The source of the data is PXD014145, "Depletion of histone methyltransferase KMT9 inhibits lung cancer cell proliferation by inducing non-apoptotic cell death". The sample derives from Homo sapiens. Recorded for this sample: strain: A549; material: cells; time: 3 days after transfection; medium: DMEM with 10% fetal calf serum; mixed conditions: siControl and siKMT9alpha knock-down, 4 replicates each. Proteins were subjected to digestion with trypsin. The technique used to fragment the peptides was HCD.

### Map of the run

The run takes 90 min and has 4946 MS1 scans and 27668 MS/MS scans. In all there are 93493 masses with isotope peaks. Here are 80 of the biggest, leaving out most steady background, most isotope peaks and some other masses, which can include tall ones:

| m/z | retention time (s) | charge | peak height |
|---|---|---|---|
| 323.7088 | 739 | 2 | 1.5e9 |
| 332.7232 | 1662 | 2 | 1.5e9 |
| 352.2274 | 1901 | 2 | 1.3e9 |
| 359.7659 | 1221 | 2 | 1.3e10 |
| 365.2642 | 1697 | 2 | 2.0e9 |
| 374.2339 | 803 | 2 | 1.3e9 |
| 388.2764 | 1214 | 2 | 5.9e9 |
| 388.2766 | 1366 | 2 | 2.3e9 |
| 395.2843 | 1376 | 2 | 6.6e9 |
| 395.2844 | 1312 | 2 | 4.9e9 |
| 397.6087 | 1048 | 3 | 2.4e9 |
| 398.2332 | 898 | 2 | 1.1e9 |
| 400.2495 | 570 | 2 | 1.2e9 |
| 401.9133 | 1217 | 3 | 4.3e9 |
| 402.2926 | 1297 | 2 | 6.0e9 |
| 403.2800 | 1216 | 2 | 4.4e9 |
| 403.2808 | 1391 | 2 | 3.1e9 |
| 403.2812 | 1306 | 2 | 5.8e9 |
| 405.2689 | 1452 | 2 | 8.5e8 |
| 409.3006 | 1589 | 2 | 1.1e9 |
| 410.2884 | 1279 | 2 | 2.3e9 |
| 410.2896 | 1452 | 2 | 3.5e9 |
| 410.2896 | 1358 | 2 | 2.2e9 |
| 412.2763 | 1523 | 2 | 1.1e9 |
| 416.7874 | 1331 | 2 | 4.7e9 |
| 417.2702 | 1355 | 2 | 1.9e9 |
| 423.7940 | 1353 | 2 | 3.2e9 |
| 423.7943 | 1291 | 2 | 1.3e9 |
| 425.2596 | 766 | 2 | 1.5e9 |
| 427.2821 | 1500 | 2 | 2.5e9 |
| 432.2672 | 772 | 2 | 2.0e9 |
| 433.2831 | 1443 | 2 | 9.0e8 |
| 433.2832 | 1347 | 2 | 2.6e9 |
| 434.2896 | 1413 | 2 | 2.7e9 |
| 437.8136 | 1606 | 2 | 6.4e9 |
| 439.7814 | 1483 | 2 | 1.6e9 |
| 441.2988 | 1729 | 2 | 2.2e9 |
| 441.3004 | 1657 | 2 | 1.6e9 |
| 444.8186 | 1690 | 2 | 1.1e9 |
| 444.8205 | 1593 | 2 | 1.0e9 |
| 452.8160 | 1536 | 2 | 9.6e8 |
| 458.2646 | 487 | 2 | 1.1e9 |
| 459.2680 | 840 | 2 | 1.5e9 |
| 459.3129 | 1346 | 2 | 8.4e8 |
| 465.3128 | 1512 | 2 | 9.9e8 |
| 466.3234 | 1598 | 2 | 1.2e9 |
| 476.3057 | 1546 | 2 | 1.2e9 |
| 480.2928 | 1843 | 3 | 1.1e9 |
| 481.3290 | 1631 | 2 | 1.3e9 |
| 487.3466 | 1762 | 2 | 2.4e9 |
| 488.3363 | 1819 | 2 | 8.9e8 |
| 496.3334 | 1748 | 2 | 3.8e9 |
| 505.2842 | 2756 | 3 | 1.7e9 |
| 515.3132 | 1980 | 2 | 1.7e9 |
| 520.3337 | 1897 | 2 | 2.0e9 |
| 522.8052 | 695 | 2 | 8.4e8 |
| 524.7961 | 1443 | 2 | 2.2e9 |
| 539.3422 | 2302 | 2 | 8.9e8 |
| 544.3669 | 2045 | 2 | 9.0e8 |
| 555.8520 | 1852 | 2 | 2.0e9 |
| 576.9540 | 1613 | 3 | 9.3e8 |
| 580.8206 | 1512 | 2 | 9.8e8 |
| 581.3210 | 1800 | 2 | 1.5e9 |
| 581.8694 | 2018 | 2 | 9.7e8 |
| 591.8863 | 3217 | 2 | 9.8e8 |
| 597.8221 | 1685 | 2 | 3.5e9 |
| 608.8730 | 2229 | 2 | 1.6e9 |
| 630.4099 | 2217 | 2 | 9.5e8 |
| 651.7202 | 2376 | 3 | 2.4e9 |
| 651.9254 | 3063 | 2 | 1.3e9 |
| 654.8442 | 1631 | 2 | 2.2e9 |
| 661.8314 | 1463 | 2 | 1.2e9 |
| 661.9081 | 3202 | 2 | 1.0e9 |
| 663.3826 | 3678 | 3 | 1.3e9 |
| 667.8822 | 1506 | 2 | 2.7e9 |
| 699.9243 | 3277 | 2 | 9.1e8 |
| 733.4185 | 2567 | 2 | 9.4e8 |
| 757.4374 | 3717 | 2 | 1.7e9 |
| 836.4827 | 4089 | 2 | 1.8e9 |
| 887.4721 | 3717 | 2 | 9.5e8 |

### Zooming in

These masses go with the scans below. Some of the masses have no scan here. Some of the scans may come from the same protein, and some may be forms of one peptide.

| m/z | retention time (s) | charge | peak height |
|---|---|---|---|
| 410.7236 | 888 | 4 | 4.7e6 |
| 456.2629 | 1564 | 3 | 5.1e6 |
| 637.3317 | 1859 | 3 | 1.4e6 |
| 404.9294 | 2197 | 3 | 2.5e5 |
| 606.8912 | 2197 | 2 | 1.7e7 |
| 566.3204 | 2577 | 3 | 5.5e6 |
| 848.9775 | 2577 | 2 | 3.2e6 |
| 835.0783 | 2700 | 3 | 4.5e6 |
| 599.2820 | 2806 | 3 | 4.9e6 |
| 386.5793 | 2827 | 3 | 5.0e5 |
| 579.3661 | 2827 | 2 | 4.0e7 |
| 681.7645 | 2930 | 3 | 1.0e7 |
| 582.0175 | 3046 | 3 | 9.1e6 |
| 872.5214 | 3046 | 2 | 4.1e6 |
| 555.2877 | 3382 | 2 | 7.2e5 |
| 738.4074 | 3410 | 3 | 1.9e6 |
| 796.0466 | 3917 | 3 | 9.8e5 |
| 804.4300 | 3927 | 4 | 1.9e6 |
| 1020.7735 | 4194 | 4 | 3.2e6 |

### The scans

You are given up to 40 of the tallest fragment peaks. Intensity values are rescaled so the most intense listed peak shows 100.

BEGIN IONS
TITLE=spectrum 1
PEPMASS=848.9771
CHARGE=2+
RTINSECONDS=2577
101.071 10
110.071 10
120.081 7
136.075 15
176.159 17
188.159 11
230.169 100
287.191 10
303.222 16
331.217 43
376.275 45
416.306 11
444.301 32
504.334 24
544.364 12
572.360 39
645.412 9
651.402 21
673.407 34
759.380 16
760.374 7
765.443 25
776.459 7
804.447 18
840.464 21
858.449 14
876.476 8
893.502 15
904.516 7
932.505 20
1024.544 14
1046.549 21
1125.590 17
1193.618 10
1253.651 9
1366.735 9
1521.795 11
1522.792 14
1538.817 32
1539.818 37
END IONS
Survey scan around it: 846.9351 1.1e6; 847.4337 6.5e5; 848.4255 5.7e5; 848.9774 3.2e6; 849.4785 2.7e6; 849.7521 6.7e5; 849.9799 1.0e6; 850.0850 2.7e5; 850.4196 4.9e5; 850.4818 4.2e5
Possible identities:
#1 [+229.1629]-TLQTMQNFQK[+229.1629] (prob. 0.99)
Source protein: Charged multivesicular body protein 2b (CHMP2B, Q9UQN3)
Peak assignments: {"101.071": "Q immonium", "120.081": "F immonium", "230.169": "intact tag", "303.222": "a1", "331.217": "b1", "376.275": "y1", "416.306": "a2", "444.301": "b2", "504.334": "y2", "544.364": "a3", "572.360": "b3", "645.412": "a4", "651.402": "y3", "673.407": "b4", "765.443": "y4", "804.447": "b5", "840.464": "prec-NH3^2+", "876.476": "y5-NH3", "893.502": "y5", "904.516": "a6", "932.505": "b6", "1024.544": "y6", "1046.549": "b7", "1125.590": "y7", "1193.618": "b8", "1253.651": "y8", "1366.735": "y9"}

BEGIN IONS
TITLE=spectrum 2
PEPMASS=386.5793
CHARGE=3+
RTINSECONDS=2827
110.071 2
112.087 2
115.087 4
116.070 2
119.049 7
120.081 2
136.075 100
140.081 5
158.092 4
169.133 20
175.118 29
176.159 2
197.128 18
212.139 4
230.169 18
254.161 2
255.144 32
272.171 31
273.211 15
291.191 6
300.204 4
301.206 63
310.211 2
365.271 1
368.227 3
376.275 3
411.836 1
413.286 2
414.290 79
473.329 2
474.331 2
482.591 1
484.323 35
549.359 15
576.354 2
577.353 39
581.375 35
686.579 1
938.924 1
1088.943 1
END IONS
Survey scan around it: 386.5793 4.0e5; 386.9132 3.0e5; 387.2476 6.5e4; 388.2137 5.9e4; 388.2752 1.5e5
Possible identities:
#1 [+229.1629]-ALYPVIPR (prob. 0.99)
Source protein: Polyribonucleotide nucleotidyltransferase 1, mitochondrial (PNPT1, Q8TCS8)
Peak assignments: {"112.087": "R-NH3 immonium", "136.075": "Y immonium", "158.092": "y1-NH3", "169.133": "PV-CO internal", "175.118": "y1", "197.128": "PV internal", "230.169": "intact tag", "254.161": "y2-H2O", "255.144": "y2-NH3", "272.171": "y2", "273.211": "a1", "291.191": "y5^2+", "301.206": "b1", "310.211": "PVI internal", "368.227": "y3-NH3", "414.290": "b2", "484.323": "y4", "549.359": "a3", "577.353": "b3", "581.375": "y5"}

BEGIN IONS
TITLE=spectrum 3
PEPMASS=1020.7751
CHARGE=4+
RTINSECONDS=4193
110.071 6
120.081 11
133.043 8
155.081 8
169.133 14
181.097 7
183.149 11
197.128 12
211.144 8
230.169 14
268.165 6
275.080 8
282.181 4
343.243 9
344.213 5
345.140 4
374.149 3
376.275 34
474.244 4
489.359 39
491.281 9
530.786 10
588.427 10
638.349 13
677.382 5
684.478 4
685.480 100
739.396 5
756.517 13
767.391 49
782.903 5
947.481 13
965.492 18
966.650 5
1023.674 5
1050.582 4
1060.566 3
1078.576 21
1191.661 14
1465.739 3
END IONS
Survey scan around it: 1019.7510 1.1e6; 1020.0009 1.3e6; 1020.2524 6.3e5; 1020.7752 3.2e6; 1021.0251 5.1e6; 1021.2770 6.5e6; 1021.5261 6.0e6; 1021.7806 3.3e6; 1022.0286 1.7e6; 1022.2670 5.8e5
Possible identities:
#1 [+229.1629]-NFFEPTLLC[+57.0215]NVTQDMLC[+57.0215]THEETFGPLAPVIK[+229.1629] (prob. 0.99)
Source protein: Succinate-semialdehyde dehydrogenase, mitochondrial (ALDH5A1, P51649)
Peak assignments: {"110.071": "H immonium", "120.081": "F immonium", "133.043": "C(cam) immonium", "155.081": "GP internal", "169.133": "PV-CO internal", "183.149": "PL-CO internal", "197.128": "PV internal", "211.144": "PL internal", "230.169": "intact tag", "268.165": "GPL internal", "275.080": "C[+57.0215]N internal", "282.181": "PLA internal", "343.243": "y4^2+", "344.213": "b1", "345.140": "TQD internal", "374.149": "C[+57.0215]NV internal", "376.275": "y1", "489.359": "y2", "491.281": "b2", "588.427": "y3", "638.349": "b3", "685.480": "y4", "739.396": "a4", "756.517": "y5", "767.391": "b4", "947.481": "b6-H2O", "965.492": "b6", "966.650": "y7", "1023.674": "y8", "1050.582": "a7", "1060.566": "b7-H2O", "1078.576": "b7", "1191.661": "b8", "1465.739": "b10"}

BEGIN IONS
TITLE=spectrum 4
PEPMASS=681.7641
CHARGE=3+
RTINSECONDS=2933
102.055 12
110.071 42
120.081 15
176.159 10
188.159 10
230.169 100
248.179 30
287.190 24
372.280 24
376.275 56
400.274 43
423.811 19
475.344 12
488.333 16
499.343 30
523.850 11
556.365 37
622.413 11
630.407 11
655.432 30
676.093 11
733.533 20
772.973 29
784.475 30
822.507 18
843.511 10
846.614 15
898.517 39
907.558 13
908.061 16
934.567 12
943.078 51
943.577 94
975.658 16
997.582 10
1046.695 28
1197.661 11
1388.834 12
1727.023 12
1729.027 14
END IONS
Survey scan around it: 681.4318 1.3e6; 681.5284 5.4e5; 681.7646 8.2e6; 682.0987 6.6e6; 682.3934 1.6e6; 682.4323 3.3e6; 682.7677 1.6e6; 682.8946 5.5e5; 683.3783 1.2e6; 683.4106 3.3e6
Possible identities:
#1 [+229.1629]-GIVGVENVAELK[+229.1629]K[+229.1629] (prob. 0.99)
Source protein: Glycogen phosphorylase, liver form (PYGL, P06737)
Peak assignments: {"102.055": "E immonium", "230.169": "intact tag", "287.190": "b1", "372.280": "a2", "376.275": "y1", "400.274": "b2", "423.811": "y3^2+", "488.333": "y4^2+", "499.343": "b3", "523.850": "y5^2+", "556.365": "b4", "630.407": "y7^2+", "655.432": "b5", "676.093": "prec-NH3^3+", "733.533": "y2", "772.973": "y10^2+", "784.475": "b6", "822.507": "y11^2+", "846.614": "y3", "898.517": "b7", "975.658": "y4", "997.582": "b8", "1046.695": "y5", "1197.661": "b10"}

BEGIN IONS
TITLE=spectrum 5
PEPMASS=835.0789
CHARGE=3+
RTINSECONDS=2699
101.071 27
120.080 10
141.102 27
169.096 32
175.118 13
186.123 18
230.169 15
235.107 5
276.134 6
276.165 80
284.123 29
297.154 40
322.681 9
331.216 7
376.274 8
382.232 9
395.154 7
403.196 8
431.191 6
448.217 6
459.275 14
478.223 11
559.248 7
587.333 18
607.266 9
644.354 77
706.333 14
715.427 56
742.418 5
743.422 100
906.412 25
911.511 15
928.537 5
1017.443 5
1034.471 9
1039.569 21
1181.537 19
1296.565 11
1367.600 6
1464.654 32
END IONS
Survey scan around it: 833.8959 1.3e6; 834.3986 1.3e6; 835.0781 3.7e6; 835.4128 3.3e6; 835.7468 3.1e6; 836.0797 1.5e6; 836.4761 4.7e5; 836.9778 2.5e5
Possible identities:
#1 [+229.1629]-TQQGVPAQPADFQAEVESDTR (prob. 0.99)
Source protein: Receptor-type tyrosine-protein phosphatase F (PTPRF, P10586)
Peak assignments: {"101.071": "Q immonium", "120.080": "F immonium", "141.102": "PA-CO internal", "169.096": "PA internal", "175.118": "y1", "230.169": "intact tag", "276.134": "FQ internal", "276.165": "y2", "284.123": "PAD internal", "297.154": "PAQ internal", "331.216": "b1", "431.191": "PADF internal", "459.275": "b2", "478.223": "y4", "559.248": "PADFQ internal", "587.333": "b3", "607.266": "y5", "644.354": "b4", "706.333": "y6", "715.427": "a5", "743.422": "b5", "906.412": "y8", "911.511": "b7", "1017.443": "y9-NH3", "1034.471": "y9", "1039.569": "b8", "1181.537": "y10", "1296.565": "y11", "1367.600": "y12", "1464.654": "y13"}

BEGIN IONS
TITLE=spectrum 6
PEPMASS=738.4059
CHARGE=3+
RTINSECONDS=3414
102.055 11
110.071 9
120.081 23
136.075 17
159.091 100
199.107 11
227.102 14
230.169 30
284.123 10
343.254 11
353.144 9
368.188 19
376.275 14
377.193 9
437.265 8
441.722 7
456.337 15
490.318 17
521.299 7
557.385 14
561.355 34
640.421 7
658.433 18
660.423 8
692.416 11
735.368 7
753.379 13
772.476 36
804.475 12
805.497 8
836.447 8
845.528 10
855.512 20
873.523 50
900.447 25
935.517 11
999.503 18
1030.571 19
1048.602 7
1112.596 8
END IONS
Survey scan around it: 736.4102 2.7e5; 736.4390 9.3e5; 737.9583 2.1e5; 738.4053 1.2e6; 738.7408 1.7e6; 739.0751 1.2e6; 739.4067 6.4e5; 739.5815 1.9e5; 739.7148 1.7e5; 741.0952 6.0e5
Possible identities:
#1 [+229.1629]-FM[+15.9949]QTFVLAPEGSVANK[+229.1629] (prob. 0.99)
Source protein: Ras GTPase-activating protein-binding protein 1 (G3BP1, Q13283)
Peak assignments: {"102.055": "E immonium", "120.081": "F immonium", "230.169": "intact tag", "284.123": "PEG internal", "376.275": "y1", "490.318": "y2", "521.299": "y13^3+", "561.355": "y3", "660.423": "y4", "735.368": "b4-H2O", "753.379": "b4", "804.475": "y6", "836.447": "b5-CH4SO", "900.447": "b5", "935.517": "b6-CH4SO", "1030.571": "y8", "1048.602": "b7-CH4SO", "1112.596": "b7"}

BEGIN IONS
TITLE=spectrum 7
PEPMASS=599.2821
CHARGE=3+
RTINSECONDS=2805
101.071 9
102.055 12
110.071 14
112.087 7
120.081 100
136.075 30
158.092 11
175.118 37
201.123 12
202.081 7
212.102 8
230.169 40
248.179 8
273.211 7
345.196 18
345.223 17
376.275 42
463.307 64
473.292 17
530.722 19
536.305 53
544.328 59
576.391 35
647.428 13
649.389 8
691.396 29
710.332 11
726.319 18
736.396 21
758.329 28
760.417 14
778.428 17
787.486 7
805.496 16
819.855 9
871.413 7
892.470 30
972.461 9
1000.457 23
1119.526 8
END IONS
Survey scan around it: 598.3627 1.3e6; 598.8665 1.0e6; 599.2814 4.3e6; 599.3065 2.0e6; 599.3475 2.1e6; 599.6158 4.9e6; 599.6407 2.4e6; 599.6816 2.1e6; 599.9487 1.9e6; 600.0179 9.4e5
Possible identities:
#1 [+229.1629]-DQGTYEDYVEGLR + a sodium ion in place of a proton (+21.982 Da) (site open) (prob. 0.40)
#2 something unlisted (prob. 0.60)
Source protein: Myosin light polypeptide 6 (MYL6, P60660), if the peptide is right
Peak assignments: {"101.071": "Q immonium", "102.055": "E immonium", "112.087": "R-NH3 immonium", "136.075": "Y immonium", "158.092": "y1-NH3", "175.118": "y1", "230.169": "intact tag", "345.196": "b1", "345.223": "y3", "726.319": "y12^2+", "736.396": "y6"}

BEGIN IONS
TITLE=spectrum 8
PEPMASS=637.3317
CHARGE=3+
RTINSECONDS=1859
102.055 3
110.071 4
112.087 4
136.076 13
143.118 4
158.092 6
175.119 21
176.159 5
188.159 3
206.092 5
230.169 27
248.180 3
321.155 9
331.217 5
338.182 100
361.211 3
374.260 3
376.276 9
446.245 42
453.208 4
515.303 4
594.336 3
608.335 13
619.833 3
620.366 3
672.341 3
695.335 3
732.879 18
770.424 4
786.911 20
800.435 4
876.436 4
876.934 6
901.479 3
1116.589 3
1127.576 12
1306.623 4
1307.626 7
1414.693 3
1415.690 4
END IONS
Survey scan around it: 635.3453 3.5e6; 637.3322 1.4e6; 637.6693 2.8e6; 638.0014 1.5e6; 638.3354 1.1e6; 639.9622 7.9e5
Possible identities:
#1 [+229.1629]-TDPEK[+229.1629]GEIEDYR (prob. 0.90)
Source protein: Polyribonucleotide nucleotidyltransferase 1, mitochondrial (PNPT1, Q8TCS8)
Peak assignments: {"102.055": "E immonium", "112.087": "R-NH3 immonium", "136.076": "Y immonium", "158.092": "y1-NH3", "175.119": "y1", "230.169": "intact tag", "321.155": "y2-NH3", "331.217": "b1", "338.182": "y2", "446.245": "b2", "453.208": "y3", "515.303": "b5^2+", "608.335": "b7^2+", "619.833": "y8^2+", "672.341": "b4", "695.335": "y5", "732.879": "y10^2+", "770.424": "PEK[+229.1629]GE internal", "786.911": "b10^2+"}

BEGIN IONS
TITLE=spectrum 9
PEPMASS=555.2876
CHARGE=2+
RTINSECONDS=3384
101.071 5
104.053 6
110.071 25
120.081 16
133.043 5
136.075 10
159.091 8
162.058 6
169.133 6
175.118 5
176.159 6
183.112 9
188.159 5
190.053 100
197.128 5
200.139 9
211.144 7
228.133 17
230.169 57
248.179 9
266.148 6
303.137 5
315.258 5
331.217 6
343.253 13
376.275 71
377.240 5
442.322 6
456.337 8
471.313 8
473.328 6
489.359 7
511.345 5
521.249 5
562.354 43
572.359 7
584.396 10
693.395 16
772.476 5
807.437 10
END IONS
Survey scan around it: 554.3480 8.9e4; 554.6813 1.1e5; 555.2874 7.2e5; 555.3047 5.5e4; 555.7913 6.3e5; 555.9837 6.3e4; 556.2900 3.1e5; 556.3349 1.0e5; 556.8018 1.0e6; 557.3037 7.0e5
Possible identities:
#1 [+42.0106]-M[+15.9949]VGAMWK[+229.1629] (prob. 0.98)
Source protein: Probable serine carboxypeptidase CPVL (CPVL, Q9H3G5)
Peak assignments: {"104.053": "M immonium", "159.091": "W immonium", "162.058": "a1", "190.053": "b1", "228.133": "VGA internal", "230.169": "intact tag", "376.275": "y1", "562.354": "y2", "693.395": "y3"}

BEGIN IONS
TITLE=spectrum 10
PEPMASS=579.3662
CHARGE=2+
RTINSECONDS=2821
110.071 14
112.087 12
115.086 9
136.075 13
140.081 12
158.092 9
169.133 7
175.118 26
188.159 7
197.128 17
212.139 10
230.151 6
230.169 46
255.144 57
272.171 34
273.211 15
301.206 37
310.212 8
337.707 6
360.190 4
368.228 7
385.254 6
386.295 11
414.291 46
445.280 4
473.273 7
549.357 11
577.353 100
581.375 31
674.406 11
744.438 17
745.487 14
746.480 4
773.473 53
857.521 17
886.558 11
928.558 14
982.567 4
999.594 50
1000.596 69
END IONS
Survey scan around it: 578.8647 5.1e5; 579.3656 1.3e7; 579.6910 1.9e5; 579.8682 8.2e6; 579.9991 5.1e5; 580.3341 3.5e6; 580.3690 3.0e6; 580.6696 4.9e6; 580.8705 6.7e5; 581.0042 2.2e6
Same neutral mass as scan 2, in a different charge state and at about the same time. Recurring here: scan 2's b1, b2, b3, y1, y2 and y5.
Possible identities:
#1 [+229.1629]-ALYPVIPR (prob. 0.99)
Source protein: Polyribonucleotide nucleotidyltransferase 1, mitochondrial (PNPT1, Q8TCS8)
Peak assignments: {"112.087": "R-NH3 immonium", "136.075": "Y immonium", "158.092": "y1-NH3", "169.133": "PV-CO internal", "175.118": "y1", "197.128": "PV internal", "230.169": "intact tag", "255.144": "y2-NH3", "272.171": "y2", "273.211": "a1", "301.206": "b1", "310.212": "PVI internal", "360.190": "YPV internal", "368.228": "y3-NH3", "385.254": "y3", "386.295": "a2", "414.291": "b2", "473.273": "LYPV internal", "549.357": "a3", "577.353": "b3", "581.375": "y5", "674.406": "b4", "744.438": "y6", "773.473": "b5", "857.521": "y7", "886.558": "b6"}

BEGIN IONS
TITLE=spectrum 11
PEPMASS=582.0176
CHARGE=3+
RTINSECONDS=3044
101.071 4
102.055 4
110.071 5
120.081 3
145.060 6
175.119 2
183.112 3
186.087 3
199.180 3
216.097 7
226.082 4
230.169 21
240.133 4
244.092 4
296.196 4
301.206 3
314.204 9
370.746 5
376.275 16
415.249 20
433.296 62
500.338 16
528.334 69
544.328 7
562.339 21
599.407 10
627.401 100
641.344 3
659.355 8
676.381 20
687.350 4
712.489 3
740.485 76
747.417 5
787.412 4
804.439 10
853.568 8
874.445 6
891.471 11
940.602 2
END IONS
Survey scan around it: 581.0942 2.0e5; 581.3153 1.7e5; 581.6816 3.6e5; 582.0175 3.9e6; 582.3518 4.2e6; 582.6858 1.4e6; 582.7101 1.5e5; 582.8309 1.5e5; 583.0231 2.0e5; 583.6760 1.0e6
Possible identities:
#1 [+229.1629]-ANLVLLSGANEGK[+229.1629] (prob. 0.99)
Source protein: Nardilysin (NRDC, O43847)
Peak assignments: {"102.055": "E immonium", "145.060": "SG internal", "186.087": "AN internal", "216.097": "SGA internal", "226.082": "NE-H2O internal", "230.169": "intact tag", "244.092": "NE internal", "296.196": "LLS-H2O internal", "301.206": "b1", "314.204": "LLS internal", "376.275": "y1", "415.249": "b2", "433.296": "y2", "500.338": "a3", "528.334": "b3", "544.328": "y3-H2O", "562.339": "y3", "599.407": "a4", "627.401": "b4", "659.355": "y4-NH3", "676.381": "y4", "712.489": "a5", "740.485": "b5", "747.417": "y5", "787.412": "y6-NH3", "804.439": "y6", "853.568": "b6", "874.445": "y7-NH3", "891.471": "y7", "940.602": "b7"}

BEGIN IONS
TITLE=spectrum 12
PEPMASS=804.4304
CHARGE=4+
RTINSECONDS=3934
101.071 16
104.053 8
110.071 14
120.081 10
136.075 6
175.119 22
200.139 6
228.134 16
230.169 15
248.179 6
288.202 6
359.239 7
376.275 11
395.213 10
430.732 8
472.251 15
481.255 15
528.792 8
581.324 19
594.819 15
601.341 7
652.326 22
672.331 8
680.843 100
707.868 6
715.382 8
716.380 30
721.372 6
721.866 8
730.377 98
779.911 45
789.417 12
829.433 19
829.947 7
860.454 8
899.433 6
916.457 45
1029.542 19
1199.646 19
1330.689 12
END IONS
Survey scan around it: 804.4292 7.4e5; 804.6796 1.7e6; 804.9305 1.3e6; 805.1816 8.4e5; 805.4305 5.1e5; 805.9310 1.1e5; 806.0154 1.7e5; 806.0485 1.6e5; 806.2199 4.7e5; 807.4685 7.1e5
Possible identities:
#1 [+229.1629]-HVDAHATLNDGVVVQVMGLLSNNNQALR (prob. 0.99)
Source protein: Ras GTPase-activating protein-binding protein 1 (G3BP1, Q13283)
Peak assignments: {"101.071": "Q immonium", "104.053": "M immonium", "110.071": "H immonium", "175.119": "y1", "200.139": "LN-CO internal", "228.134": "LN internal", "230.169": "intact tag", "288.202": "y2", "359.239": "y3", "395.213": "b5^2+", "430.732": "b6^2+", "472.251": "b7-H2O^2+", "481.255": "b7^2+", "528.792": "b8-H2O^2+", "581.324": "b3", "594.819": "b9^2+", "601.341": "y5", "652.326": "b10^2+", "672.331": "b11-NH3^2+", "680.843": "b11^2+", "715.382": "y6", "721.372": "b12-H2O^2+", "721.866": "b12-NH3^2+", "730.377": "b12^2+", "779.911": "b13^2+", "789.417": "b5", "829.433": "y7", "860.454": "b6", "899.433": "y8-NH3", "916.457": "y8", "1029.542": "y9", "1199.646": "y11", "1330.689": "y12"}

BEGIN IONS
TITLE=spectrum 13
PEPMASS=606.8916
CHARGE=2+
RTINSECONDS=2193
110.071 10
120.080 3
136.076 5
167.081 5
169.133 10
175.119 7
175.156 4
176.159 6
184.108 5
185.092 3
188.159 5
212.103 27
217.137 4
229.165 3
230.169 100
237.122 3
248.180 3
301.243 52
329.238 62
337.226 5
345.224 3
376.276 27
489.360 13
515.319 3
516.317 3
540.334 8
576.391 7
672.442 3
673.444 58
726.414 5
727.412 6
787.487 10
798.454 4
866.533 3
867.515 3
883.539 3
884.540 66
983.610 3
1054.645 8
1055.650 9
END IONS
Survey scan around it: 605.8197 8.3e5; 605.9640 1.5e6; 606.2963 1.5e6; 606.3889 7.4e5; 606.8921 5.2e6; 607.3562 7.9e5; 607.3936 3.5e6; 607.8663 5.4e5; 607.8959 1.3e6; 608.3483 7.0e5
Possible identities:
#1 [+229.1629]-VPNPSLK[+229.1629] (prob. 0.99)
Source protein: Mapk-regulated corepressor-interacting protein 1 (MCRIP1, C9JLW8)
Peak assignments: {"167.081": "PS-H2O internal", "184.108": "PN-CO internal", "185.092": "PS internal", "212.103": "PN internal", "230.169": "intact tag", "301.243": "a1", "329.238": "b1", "337.226": "y4^2+", "376.276": "y1", "489.360": "y2", "540.334": "b3", "576.391": "y3", "673.444": "y4", "787.487": "y5", "866.533": "y6-H2O", "867.515": "y6-NH3", "884.540": "y6"}

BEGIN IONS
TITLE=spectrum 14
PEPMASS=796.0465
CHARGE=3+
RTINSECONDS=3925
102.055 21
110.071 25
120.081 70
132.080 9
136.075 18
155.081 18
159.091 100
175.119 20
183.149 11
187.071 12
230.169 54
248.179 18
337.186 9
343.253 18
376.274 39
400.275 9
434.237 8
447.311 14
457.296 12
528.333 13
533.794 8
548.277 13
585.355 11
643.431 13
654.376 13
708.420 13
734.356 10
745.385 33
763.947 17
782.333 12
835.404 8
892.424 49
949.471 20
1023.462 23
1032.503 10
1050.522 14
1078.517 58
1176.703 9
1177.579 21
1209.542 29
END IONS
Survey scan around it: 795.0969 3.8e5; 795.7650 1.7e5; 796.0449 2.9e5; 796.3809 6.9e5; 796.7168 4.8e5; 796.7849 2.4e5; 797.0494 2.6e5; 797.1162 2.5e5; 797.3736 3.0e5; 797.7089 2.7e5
Possible identities:
#1 [+229.1629]-LGQGC[+57.0215]FGEVWMGTWNGTTR (prob. 0.99)
Source protein: Proto-oncogene tyrosine-protein kinase Src (SRC, P12931)
Peak assignments: {"102.055": "E immonium", "120.081": "F immonium", "159.091": "W immonium", "175.119": "y1", "187.071": "GE internal", "230.169": "intact tag", "343.253": "b1", "400.275": "b2", "434.237": "y4", "528.333": "b3", "548.277": "y5", "585.355": "b4", "734.356": "y6", "745.385": "b5", "835.404": "y7", "892.424": "y8", "949.471": "b7", "1023.462": "y9", "1050.522": "a8", "1078.517": "b8", "1177.579": "b9", "1209.542": "y10"}

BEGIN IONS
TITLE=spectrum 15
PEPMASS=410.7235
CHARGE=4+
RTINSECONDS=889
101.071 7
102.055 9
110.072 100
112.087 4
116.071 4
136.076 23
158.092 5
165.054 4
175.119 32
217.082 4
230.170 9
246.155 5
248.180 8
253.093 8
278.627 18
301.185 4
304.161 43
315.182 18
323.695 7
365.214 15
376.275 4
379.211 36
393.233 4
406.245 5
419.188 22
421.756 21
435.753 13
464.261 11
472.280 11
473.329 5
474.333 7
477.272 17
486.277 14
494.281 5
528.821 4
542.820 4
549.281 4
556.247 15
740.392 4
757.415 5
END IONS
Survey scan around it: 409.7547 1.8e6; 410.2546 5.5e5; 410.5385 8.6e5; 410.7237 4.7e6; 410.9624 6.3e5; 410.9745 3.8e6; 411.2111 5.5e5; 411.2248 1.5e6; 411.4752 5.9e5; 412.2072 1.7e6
Possible identities:
#1 [+229.1629]-RNEQLTLHDER (prob. 0.99)
Source protein: Protein LTV1 homolog (LTV1, Q96GA3)
Peak assignments: {"101.071": "Q immonium", "102.055": "E immonium", "110.072": "H immonium", "112.087": "R-NH3 immonium", "158.092": "y1-NH3", "175.119": "y1", "230.170": "intact tag", "253.093": "HD internal", "278.627": "y4^2+", "304.161": "y2", "315.182": "b3^2+", "379.211": "b4^2+", "419.188": "y3", "435.753": "b5^2+", "477.272": "b6-H2O^2+", "486.277": "b6^2+", "542.820": "b7^2+", "556.247": "y4", "740.392": "b4-NH3", "757.415": "b4"}

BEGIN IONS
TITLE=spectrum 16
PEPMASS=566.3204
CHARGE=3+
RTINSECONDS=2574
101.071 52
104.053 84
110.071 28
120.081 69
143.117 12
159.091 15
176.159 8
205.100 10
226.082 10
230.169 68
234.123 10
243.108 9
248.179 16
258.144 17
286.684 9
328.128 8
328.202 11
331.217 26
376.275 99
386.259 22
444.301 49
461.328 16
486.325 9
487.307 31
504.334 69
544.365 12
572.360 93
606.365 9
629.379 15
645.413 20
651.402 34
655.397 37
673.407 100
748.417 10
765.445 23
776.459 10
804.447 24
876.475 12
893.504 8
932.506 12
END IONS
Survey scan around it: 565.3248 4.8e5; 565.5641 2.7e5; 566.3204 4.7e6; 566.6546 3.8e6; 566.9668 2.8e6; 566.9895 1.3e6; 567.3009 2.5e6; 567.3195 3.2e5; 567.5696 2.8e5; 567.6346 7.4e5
The same neutral mass as scan 1, at another charge and at about the same time. Shared peaks include that scan's b4, b5, b6, y1, y2, y3, y4 and y5.
Possible identities:
#1 [+229.1629]-TLQTMQNFQK[+229.1629] (prob. 0.99)
Source protein: Charged multivesicular body protein 2b (CHMP2B, Q9UQN3)
Peak assignments: {"101.071": "Q immonium", "104.053": "M immonium", "120.081": "F immonium", "230.169": "intact tag", "243.108": "QN internal", "331.217": "b1", "376.275": "y1", "444.301": "b2", "486.325": "y2-H2O", "487.307": "y2-NH3", "504.334": "y2", "544.365": "a3", "572.360": "b3", "645.413": "a4", "651.402": "y3", "655.397": "b4-H2O", "673.407": "b4", "748.417": "y4-NH3", "765.445": "y4", "804.447": "b5", "876.475": "y5-NH3", "893.504": "y5", "932.506": "b6"}

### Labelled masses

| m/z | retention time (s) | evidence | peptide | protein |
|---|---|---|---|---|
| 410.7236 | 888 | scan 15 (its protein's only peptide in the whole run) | [+229.1629]-RNEQLTLHDER | LTV1 (rests on one peptide) |
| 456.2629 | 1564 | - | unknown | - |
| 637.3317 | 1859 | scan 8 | [+229.1629]-TDPEK[+229.1629]GEIEDYR | PNPT1 |
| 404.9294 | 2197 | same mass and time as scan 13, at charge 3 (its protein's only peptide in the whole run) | [+229.1629]-VPNPSLK[+229.1629] | MCRIP1 (rests on one peptide) |
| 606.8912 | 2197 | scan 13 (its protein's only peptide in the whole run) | [+229.1629]-VPNPSLK[+229.1629] | MCRIP1 (rests on one peptide) |
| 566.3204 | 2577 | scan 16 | [+229.1629]-TLQTMQNFQK[+229.1629] | CHMP2B |
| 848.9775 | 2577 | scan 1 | [+229.1629]-TLQTMQNFQK[+229.1629] | CHMP2B |
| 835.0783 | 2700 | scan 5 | [+229.1629]-TQQGVPAQPADFQAEVESDTR | PTPRF |
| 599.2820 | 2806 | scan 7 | [+229.1629]-DQGTYEDYVEGLR with a sodium ion in place of a proton (+21.982 Da); the site is not settled (only a guess) | MYL6, if the peptide is right |
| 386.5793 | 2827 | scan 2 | [+229.1629]-ALYPVIPR | PNPT1 |
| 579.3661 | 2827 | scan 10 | [+229.1629]-ALYPVIPR | PNPT1 |
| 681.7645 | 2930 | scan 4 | [+229.1629]-GIVGVENVAELK[+229.1629]K[+229.1629] | PYGL |
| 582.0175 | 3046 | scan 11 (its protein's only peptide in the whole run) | [+229.1629]-ANLVLLSGANEGK[+229.1629] | NRDC (rests on one peptide) |
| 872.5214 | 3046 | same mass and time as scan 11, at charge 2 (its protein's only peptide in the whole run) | [+229.1629]-ANLVLLSGANEGK[+229.1629] | NRDC (rests on one peptide) |
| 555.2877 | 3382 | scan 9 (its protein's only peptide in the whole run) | [+42.0106]-M[+15.9949]VGAMWK[+229.1629] | CPVL (rests on one peptide) |
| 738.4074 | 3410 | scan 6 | [+229.1629]-FM[+15.9949]QTFVLAPEGSVANK[+229.1629] | G3BP1 |
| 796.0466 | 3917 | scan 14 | [+229.1629]-LGQGC[+57.0215]FGEVWMGTWNGTTR | SRC |
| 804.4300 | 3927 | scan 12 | [+229.1629]-HVDAHATLNDGVVVQVMGLLSNNNQALR | G3BP1 |
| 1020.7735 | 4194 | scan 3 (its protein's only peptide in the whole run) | [+229.1629]-NFFEPTLLC[+57.0215]NVTQDMLC[+57.0215]THEETFGPLAPVIK[+229.1629] | ALDH5A1 (rests on one peptide) |

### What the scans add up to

- Scans 2, 8 and 10: 2 peptides of Polyribonucleotide nucleotidyltransferase 1, mitochondrial (PNPT1, Q8TCS8). These scans cover residues 457-464 and 517-528 of its 783 residues.
- Scans 6 and 12: 2 peptides of Ras GTPase-activating protein-binding protein 1 (G3BP1, Q13283). These scans cover residues 79-106 and 108-123 of its 466 residues.